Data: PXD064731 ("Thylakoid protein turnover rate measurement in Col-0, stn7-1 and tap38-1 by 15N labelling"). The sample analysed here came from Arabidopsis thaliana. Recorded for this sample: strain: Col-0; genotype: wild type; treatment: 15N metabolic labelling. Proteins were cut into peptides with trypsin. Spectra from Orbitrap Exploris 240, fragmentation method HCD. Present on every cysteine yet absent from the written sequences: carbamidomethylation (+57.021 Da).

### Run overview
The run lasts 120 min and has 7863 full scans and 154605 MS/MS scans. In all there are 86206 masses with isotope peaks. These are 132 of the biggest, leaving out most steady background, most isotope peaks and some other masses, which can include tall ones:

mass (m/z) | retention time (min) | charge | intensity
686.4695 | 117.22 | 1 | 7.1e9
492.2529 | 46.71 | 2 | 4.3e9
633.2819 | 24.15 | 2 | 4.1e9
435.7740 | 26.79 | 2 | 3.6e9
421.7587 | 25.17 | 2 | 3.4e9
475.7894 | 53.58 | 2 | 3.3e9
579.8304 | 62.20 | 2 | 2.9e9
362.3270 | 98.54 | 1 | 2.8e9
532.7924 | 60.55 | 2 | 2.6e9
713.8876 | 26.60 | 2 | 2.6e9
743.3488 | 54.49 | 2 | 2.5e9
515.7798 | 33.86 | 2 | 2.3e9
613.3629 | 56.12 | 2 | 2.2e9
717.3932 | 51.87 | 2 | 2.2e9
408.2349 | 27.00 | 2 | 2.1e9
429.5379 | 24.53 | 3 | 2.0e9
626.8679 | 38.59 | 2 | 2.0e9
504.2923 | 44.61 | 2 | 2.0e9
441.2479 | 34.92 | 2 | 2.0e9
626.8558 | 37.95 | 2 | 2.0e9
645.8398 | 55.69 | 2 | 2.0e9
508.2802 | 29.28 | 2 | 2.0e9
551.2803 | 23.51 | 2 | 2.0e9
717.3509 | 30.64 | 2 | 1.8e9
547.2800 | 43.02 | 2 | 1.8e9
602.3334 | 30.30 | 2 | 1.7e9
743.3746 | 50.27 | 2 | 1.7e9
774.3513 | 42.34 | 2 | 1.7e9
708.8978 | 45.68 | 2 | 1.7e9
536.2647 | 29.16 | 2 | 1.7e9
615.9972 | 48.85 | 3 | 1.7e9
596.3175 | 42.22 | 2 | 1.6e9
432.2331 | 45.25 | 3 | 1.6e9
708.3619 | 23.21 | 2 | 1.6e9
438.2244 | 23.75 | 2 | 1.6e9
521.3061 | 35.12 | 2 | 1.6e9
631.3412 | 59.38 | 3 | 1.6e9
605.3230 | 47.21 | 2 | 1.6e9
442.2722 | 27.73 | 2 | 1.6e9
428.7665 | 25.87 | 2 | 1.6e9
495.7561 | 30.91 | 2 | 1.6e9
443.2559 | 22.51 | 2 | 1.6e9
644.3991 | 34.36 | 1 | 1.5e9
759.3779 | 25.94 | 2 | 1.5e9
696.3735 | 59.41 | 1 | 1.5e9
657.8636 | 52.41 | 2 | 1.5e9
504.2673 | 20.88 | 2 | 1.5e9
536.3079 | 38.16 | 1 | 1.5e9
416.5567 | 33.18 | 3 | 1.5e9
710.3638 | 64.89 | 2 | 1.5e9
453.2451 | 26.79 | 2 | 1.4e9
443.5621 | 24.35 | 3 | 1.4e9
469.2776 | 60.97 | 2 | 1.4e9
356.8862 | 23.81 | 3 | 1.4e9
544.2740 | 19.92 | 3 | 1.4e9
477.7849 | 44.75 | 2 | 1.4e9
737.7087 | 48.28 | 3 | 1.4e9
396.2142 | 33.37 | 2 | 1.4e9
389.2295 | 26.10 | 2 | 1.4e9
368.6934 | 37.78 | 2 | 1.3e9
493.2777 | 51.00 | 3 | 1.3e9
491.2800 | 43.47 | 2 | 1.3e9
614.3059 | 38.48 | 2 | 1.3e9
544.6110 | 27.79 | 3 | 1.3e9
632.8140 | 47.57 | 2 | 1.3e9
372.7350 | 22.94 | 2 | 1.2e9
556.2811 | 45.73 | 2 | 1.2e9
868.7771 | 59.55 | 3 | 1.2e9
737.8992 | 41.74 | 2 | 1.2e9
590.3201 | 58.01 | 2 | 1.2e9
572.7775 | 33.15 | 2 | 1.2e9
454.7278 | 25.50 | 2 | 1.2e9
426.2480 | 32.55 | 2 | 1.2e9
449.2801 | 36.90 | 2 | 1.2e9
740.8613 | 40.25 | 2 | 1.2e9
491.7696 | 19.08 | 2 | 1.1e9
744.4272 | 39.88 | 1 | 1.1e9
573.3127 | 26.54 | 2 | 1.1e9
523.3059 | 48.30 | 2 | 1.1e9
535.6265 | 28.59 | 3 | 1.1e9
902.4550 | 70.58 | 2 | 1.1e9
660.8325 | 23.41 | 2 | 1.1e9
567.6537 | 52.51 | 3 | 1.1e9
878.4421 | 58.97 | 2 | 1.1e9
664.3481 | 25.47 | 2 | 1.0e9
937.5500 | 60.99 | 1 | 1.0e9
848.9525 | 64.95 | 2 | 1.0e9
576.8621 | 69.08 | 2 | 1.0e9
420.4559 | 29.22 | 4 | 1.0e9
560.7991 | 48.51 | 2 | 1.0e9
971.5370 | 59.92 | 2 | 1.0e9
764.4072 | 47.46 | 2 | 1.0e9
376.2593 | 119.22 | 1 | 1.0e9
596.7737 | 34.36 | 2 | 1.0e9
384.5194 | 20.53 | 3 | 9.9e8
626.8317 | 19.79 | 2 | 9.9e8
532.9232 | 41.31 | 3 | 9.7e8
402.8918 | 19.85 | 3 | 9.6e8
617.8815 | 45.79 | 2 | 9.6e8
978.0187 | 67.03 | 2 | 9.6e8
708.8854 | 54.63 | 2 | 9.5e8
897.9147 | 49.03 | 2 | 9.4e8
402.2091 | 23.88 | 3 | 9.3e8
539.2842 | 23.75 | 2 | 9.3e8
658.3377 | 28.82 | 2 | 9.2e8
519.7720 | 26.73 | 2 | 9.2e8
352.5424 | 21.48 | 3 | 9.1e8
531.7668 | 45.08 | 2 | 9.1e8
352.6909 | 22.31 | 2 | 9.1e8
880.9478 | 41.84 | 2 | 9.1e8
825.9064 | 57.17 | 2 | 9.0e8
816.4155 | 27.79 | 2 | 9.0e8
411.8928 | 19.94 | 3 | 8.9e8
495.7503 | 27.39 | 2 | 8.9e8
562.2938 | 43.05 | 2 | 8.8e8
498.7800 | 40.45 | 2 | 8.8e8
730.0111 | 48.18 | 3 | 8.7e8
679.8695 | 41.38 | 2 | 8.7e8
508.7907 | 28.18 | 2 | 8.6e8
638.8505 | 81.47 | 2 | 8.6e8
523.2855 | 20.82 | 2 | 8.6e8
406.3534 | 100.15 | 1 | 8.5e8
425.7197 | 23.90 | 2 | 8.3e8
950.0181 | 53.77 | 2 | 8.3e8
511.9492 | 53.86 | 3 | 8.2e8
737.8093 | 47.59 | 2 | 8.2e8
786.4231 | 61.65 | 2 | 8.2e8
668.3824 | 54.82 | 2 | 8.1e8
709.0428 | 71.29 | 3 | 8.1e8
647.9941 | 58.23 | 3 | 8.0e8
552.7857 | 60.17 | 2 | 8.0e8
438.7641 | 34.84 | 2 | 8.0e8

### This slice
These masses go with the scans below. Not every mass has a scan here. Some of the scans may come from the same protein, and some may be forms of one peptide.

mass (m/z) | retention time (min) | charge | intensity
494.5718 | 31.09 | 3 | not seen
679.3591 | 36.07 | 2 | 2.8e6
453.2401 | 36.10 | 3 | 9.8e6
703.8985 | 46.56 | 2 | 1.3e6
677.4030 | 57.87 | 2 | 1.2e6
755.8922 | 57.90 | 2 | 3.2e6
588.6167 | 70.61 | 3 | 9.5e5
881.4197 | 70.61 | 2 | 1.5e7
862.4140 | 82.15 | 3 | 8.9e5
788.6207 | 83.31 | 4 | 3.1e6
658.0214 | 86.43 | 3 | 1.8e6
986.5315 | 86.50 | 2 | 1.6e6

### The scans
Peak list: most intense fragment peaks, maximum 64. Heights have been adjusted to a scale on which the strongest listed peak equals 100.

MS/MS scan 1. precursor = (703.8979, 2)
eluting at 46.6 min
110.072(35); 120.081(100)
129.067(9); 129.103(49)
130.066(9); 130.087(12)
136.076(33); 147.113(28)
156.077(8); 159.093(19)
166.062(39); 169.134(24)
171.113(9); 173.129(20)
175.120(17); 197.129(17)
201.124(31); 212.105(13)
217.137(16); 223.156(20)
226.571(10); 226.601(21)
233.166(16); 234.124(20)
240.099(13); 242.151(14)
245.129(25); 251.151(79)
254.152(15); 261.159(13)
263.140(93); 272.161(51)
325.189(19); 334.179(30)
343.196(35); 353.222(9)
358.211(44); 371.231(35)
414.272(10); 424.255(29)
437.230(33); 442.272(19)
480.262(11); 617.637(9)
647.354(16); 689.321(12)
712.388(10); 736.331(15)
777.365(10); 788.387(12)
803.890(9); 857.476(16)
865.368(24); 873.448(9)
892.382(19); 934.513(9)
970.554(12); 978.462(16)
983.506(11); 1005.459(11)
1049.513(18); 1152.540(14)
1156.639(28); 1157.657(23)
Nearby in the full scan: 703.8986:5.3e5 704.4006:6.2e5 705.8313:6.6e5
Matched peaks:
- 147.113: y(1)
- 261.159: y(2)
- 358.211: y(3)
- 857.476: y(8)
- 970.554: y(9)
- 1156.639: y(10)
- 647.354: y(11)^2
- 251.151: b(2)
- 437.230: b(3)
- 129.103: y(1)-H2O
- 130.087: y(1)-NH3
- 223.156: a(2)
- 325.189: internal LPN
- 110.072: immonium H
- 159.093: immonium W
Peptide matches: {"IHWISLEGLPNK": 0.99}
Protein: Coenzyme Q-binding protein COQ10 START domain-containing protein (At4g01883, A0A5S9XPB8)

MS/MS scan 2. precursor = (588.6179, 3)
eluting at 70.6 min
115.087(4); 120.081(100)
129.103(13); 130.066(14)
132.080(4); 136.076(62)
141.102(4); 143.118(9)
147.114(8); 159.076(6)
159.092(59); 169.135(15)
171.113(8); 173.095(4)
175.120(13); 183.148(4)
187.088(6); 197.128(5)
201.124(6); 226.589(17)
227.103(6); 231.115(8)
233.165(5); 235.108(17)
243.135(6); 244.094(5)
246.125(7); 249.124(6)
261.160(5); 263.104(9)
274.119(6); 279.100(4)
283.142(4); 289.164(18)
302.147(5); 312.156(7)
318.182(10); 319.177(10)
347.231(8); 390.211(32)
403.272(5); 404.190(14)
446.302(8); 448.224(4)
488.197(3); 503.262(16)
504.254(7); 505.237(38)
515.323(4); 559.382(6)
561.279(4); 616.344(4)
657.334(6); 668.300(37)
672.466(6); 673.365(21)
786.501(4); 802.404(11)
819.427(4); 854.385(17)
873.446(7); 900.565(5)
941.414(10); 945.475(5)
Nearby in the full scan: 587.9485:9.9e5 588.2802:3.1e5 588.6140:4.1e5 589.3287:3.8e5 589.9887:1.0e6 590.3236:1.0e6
Matched peaks:
- 175.120: y(1)
- 319.177: y(3)
- 390.211: y(4)
- 505.237: y(5)
- 668.300: y(6)
- 854.385: y(7)
- 941.414: y(8)
- 171.113: b(2)
- 318.182: b(3)
- 302.147: y(3)-NH3
- 143.118: a(2)
- 233.165: internal FI-CO
- 235.108: internal FS
- 243.135: internal IE
- 244.094: internal EN
- 246.125: internal SW-CO
- 261.160: internal FI
- 274.119: internal SW
- 279.100: internal YD
- 120.081: immonium F
- 136.076: immonium Y
- 159.092: immonium W
Peptide matches: {"LGFIENFSWYDAGSR at M+2": 0.98}
Protein: Photosystem I chlorophyll a/b-binding protein 6, chloroplastic (LHCA6, Q8LCQ4)

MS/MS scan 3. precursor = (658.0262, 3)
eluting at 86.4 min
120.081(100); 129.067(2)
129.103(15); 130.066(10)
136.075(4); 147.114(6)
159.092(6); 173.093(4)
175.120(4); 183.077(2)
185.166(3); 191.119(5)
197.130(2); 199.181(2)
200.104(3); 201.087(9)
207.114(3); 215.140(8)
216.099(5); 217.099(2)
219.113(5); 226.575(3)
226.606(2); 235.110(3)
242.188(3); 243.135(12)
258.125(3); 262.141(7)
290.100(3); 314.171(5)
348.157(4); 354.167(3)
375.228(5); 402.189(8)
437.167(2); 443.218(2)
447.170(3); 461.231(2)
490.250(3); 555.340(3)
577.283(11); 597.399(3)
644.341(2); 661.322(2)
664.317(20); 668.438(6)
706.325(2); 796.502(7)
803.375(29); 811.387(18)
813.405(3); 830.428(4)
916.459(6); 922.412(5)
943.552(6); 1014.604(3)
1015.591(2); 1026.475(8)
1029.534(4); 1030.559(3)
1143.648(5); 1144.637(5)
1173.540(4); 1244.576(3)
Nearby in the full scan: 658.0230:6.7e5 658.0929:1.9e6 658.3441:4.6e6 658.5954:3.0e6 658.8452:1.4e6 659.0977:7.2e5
Matched peaks:
- 175.120: y(1)
- 577.283: y(4)
- 706.325: y(5)
- 803.375: y(6)
- 402.189: y(6)^2
- 916.459: y(7)
- 1029.534: y(8)
- 258.125: b(2)
- 830.428: b(8)
- 159.092: immonium W
Peptide matches: {"WAMLAVTGIIIPECLER": 0.90}
Protein: Photosystem I chlorophyll a/b-binding protein 6, chloroplastic (LHCA6, Q8LCQ4)

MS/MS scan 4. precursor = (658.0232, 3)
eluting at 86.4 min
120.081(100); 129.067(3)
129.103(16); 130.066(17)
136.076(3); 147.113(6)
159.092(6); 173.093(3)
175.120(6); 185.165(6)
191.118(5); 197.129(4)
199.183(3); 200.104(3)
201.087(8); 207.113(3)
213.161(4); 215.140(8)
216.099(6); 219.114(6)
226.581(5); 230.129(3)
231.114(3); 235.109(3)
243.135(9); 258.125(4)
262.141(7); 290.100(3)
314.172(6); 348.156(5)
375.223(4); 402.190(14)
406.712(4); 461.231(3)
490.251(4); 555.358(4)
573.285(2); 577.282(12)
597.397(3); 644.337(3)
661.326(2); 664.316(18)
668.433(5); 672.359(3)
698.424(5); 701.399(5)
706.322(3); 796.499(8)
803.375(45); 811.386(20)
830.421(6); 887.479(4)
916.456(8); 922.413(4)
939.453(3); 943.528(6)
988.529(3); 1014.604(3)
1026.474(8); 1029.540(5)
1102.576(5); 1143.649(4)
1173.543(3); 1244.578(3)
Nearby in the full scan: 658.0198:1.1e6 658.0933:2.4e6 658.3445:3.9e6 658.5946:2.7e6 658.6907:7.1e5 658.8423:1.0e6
The same precursor as scan 3 and at about the same time. Recurring here: scan 3's b(8), y(1), y(4), y(5), y(6), y(6)^2, y(7) and y(8).
Matched peaks:
- 175.120: y(1)
- 577.282: y(4)
- 706.322: y(5)
- 803.375: y(6)
- 402.190: y(6)^2
- 916.456: y(7)
- 1029.540: y(8)
- 258.125: b(2)
- 573.285: b(5)
- 672.359: b(6)
- 830.421: b(8)
- 230.129: a(2)
- 159.092: immonium W
Peptide matches: {"WAMLAVTGIIIPECLER": 0.99}
Protein: Photosystem I chlorophyll a/b-binding protein 6, chloroplastic (LHCA6, Q8LCQ4)

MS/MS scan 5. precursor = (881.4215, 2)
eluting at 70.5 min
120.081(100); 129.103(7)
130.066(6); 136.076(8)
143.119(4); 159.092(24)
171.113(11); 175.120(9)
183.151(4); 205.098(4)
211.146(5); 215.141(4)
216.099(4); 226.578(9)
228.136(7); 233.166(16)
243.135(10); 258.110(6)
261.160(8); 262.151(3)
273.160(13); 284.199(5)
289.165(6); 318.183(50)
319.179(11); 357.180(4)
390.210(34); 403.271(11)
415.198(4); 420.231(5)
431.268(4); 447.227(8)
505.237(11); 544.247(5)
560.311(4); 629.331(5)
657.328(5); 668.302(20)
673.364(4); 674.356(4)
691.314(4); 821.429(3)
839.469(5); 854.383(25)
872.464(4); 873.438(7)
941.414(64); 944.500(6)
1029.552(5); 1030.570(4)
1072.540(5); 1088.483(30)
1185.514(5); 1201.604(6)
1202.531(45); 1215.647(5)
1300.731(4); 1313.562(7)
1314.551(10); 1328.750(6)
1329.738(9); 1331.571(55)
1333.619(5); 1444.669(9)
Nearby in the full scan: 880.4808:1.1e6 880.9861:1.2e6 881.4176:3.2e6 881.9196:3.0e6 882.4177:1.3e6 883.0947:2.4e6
Matched peaks:
- 175.120: y(1)
- 262.151: y(2)
- 319.179: y(3)
- 390.210: y(4)
- 505.237: y(5)
- 668.302: y(6)
- 854.383: y(7)
- 941.414: y(8)
- 1088.483: y(9)
- 1202.531: y(10)
- 1331.571: y(11)
- 1444.669: y(12)
- 171.113: b(2)
- 318.183: b(3)
- 431.268: b(4)
- 560.311: b(5)
- 674.356: b(6)
- 821.429: b(7)
- 1185.514: y(10)-NH3
- 1313.562: y(11)-H2O
- 1314.551: y(11)-NH3
- 657.328: b(6)-NH3
- 143.119: a(2)
- 403.271: a(4)
- 205.098: internal GF
- 215.141: internal IE-CO
- 216.099: internal AGS
- 233.166: internal FI-CO
- 243.135: internal IE
- 261.160: internal FI
- 357.180: internal IEN
- 447.227: internal GFIE
- 120.081: immonium F
- 136.076: immonium Y
- 159.092: immonium W
Peptide matches: {"LGFIENFSWYDAGSR": 0.99}
Protein: Photosystem I chlorophyll a/b-binding protein 6, chloroplastic (LHCA6, Q8LCQ4)

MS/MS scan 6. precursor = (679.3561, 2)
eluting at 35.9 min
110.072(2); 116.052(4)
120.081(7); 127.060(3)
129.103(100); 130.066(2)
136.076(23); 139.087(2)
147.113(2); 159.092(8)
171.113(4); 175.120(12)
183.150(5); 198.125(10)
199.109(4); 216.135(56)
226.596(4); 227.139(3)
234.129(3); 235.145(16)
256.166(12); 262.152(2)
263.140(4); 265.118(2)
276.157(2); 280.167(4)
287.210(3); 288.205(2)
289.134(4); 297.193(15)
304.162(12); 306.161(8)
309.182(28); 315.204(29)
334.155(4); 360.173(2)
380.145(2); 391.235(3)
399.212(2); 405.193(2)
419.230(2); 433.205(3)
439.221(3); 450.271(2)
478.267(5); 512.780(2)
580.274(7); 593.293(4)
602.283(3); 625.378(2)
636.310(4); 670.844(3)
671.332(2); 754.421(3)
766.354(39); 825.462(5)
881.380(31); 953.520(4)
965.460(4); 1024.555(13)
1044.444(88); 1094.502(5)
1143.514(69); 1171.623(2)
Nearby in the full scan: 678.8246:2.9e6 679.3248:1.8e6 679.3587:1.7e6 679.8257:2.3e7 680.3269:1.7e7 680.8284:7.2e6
Matched peaks:
- 175.120: y(1)
- 262.152: y(2)
- 399.212: y(3)
- 625.378: y(5)
- 754.421: y(6)
- 825.462: y(7)
- 953.520: y(8)
- 1024.555: y(9)
- 512.780: y(9)^2
- 1171.623: y(10)
- 334.155: b(2)
- 405.193: b(3)
- 306.161: a(2)
- 670.844: precursor-NH3^2
- 110.072: immonium H
- 120.081: immonium F
- 159.092: immonium W
Peptide matches: {"WFAQAELIHSR": 0.90}
Protein: Photosystem I chlorophyll a/b-binding protein 6, chloroplastic (LHCA6, Q8LCQ4)
Probable second peptide in the scan: VYESYLYYEK/2 at m/z 678.82, with y(1) 147.113, b(2) 263.140, y(2) 276.157, y(3) 439.221, y(4) 602.283, y(7) 965.460, y(8) 1094.502

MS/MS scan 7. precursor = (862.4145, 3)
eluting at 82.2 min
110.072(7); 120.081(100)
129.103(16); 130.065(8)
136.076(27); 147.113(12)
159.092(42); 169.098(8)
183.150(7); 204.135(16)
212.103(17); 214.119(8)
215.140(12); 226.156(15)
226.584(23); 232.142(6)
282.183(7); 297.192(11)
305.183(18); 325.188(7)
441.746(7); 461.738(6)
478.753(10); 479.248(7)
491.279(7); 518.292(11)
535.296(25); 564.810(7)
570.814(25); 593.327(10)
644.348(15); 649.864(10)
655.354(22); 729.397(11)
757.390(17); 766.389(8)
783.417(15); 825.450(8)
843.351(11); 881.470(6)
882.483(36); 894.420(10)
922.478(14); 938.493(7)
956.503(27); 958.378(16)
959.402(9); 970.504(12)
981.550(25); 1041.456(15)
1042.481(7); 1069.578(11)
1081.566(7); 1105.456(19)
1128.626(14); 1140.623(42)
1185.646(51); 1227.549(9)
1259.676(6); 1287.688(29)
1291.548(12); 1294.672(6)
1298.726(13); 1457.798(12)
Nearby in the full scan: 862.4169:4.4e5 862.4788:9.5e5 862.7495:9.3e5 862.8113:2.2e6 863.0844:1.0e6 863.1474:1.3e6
Matched peaks:
- 232.142: y(2)
- 843.351: y(6)
- 958.378: y(7)
- 1105.456: y(8)
- 1291.548: y(9)
- 214.119: b(2)
- 970.504: b(9)
- 1294.672: b(13)
- 1041.456: y(8)-CH4SO
- 1227.549: y(9)-CH4SO
- 212.103: internal PGG
- 325.188: internal PGGL
- 120.081: immonium F
- 136.076: immonium Y
- 159.092: immonium W
Peptide matches: {"VNPKPDVGYPGGLWFDFM(+15.99)MWGR": 0.50, "VNPKPDVGYPGGLWFDFMM(+15.99)WGR": 0.40}
Protein: Photosystem I chlorophyll a/b-binding protein 6, chloroplastic (LHCA6, Q8LCQ4)
Probable second peptide in the scan: ELANGRLAMLAFLGFVVQHNVTGK/3 at m/z 862.48, with y(1) 147.113, y(2) 204.135, y(3) 305.183, y(5) 518.292, y(6) 655.354, y(8) 882.483, b(9) 956.503, y(9) 981.550, b(10) 1069.578, b(11) 1140.623, b(12) 1287.688, y(12) 1298.726, b(14) 1457.798

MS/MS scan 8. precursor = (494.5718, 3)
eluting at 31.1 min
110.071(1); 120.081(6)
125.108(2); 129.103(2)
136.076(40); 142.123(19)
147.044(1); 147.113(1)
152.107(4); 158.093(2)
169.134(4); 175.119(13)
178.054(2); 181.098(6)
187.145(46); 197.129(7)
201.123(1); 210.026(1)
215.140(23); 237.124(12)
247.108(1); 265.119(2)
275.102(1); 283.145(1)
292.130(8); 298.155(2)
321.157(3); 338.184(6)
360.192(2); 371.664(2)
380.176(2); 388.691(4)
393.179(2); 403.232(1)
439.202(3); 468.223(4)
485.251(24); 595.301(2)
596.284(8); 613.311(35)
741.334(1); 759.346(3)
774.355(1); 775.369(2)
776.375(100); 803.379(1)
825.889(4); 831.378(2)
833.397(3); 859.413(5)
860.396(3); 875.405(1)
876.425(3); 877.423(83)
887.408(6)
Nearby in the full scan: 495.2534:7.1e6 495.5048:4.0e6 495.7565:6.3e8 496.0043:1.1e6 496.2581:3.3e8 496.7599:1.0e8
Matched peaks: no ion series assigned
Peptide matches: unidentified

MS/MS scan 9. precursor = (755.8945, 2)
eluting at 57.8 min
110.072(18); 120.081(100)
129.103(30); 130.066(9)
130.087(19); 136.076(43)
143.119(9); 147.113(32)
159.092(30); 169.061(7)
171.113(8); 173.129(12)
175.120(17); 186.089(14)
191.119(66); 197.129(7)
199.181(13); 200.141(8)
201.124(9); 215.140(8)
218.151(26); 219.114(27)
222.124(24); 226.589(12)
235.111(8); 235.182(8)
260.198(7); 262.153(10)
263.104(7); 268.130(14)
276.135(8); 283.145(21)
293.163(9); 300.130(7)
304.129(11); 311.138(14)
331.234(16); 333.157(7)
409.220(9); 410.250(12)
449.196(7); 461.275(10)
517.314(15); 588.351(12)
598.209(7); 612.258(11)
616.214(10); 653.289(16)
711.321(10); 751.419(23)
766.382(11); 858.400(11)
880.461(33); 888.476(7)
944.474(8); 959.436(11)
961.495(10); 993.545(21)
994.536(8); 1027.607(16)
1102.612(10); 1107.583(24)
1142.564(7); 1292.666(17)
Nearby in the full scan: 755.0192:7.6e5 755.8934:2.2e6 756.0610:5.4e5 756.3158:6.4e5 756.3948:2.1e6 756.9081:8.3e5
Matched peaks:
- 147.113: y(1)
- 218.151: y(2)
- 331.234: y(3)
- 517.314: y(4)
- 588.351: y(5)
- 751.419: y(6)
- 880.461: y(7)
- 993.545: y(8)
- 1107.583: y(9)
- 1292.666: y(11)
- 219.114: b(2)
- 276.135: b(3)
- 129.103: y(1)-H2O
- 130.087: y(1)-NH3
- 200.141: y(2)-H2O
- 201.124: y(2)-NH3
- 191.119: a(2)
- 186.089: internal GQ
- 300.130: internal GQN
- 333.157: internal FGQ
- 120.081: immonium F
- 136.076: immonium Y
- 159.092: immonium W
Peptide matches: {"AFGQNLEYAWLAK": 0.99}
Protein: Coenzyme Q-binding protein COQ10 START domain-containing protein (At4g01883, A0A5S9XPB8)

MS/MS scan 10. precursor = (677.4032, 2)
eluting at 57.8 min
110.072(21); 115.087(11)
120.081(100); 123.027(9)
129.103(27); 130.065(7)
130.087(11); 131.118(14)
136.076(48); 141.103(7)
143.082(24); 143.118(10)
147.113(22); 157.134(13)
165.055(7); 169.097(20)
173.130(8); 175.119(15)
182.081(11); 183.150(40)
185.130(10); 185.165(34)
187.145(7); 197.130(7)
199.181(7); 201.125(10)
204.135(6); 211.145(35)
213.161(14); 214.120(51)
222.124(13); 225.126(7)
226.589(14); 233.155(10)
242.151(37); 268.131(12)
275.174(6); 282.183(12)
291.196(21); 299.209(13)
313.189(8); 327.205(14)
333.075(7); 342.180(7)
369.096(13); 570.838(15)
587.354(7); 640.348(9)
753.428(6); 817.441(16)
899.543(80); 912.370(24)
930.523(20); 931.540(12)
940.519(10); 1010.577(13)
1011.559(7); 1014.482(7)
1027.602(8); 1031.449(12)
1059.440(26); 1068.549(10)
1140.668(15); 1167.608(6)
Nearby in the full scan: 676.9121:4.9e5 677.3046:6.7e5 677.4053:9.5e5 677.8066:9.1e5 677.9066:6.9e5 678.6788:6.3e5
Matched peaks:
- 147.113: y(1)
- 899.543: y(8)
- 1027.602: y(9)
- 143.082: b(2)
- 214.120: b(3)
- 327.205: b(4)
- 129.103: y(1)-H2O
- 130.087: y(1)-NH3
- 1010.577: y(9)-NH3
- 115.087: a(2)
- 299.209: a(4)
- 313.189: internal ALQ
- 640.348: internal PLMQGL
Peptide matches: {"AAALQPLMQGLIK": 0.90}
Protein: Coenzyme Q-binding protein COQ10 START domain-containing protein (At4g01883, A0A5S9XPB8)

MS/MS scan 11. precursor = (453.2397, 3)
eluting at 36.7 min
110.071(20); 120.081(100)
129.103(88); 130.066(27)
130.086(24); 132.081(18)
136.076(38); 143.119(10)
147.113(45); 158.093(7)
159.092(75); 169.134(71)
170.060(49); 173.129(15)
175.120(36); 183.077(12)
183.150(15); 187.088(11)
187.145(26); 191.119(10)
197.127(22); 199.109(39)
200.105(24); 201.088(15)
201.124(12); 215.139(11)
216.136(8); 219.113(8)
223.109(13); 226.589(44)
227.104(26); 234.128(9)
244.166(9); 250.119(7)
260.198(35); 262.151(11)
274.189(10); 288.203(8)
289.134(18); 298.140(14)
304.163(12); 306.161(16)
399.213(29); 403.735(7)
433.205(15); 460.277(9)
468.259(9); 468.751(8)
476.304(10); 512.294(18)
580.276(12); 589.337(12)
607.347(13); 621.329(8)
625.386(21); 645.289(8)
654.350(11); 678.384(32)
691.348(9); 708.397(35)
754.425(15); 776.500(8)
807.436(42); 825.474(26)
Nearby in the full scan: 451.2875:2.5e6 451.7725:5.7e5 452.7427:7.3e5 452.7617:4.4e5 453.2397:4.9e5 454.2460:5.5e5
The same neutral mass as scan 6, in a different charge state. The peaks in common include that scan's y(1), y(2), y(3), y(5), y(6) and y(7).
Matched peaks:
- 175.120: y(1)
- 262.151: y(2)
- 399.213: y(3)
- 200.105: y(3)^2
- 512.294: y(4)
- 625.386: y(5)
- 754.425: y(6)
- 825.474: y(7)
- 158.093: y(1)-NH3
- 807.436: y(7)-H2O
- 468.259: y(8)-H2O^2
- 468.751: y(8)-NH3^2
- 306.161: a(2)
- 110.071: immonium H
- 120.081: immonium F
- 159.092: immonium W
Peptide matches: {"WFAQAELIHSR": 0.99}
Protein: Photosystem I chlorophyll a/b-binding protein 6, chloroplastic (LHCA6, Q8LCQ4)

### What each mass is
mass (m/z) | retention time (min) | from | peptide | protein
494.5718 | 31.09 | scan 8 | unknown | -
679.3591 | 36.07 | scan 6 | WFAQAELIHSR | LHCA6
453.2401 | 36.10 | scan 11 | WFAQAELIHSR | LHCA6
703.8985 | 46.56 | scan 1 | IHWISLEGLPNK | Coenzyme Q-binding protein COQ10 START domain-containing protein (A0A5S9XPB8)
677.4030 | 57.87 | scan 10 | AAALQPLMQGLIK | Coenzyme Q-binding protein COQ10 START domain-containing protein (A0A5S9XPB8)
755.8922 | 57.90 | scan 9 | AFGQNLEYAWLAK | Coenzyme Q-binding protein COQ10 START domain-containing protein (A0A5S9XPB8)
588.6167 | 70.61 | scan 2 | LGFIENFSWYDAGSR at M+2 | LHCA6
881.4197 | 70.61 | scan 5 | LGFIENFSWYDAGSR | LHCA6
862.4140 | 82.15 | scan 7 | VNPKPDVGYPGGLWFDFM(+15.99)MWGR (site uncertain) | LHCA6
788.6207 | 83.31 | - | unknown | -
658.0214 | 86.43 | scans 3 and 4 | WAMLAVTGIIIPECLER | LHCA6
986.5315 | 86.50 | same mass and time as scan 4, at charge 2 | WAMLAVTGIIIPECLER | LHCA6

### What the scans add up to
- Scans 1, 9 and 10: 3 peptides of Coenzyme Q-binding protein COQ10 START domain-containing protein (At4g01883, A0A5S9XPB8). These scans cover residues 132-144, 154-165 and 196-208 of its 224 residues.
- Scans 2, 3, 4, 5, 6, 7 and 11: 4 peptides of Photosystem I chlorophyll a/b-binding protein 6, chloroplastic (LHCA6, Q8LCQ4). These scans cover residues 102-144 and 188-209 of its 270 residues.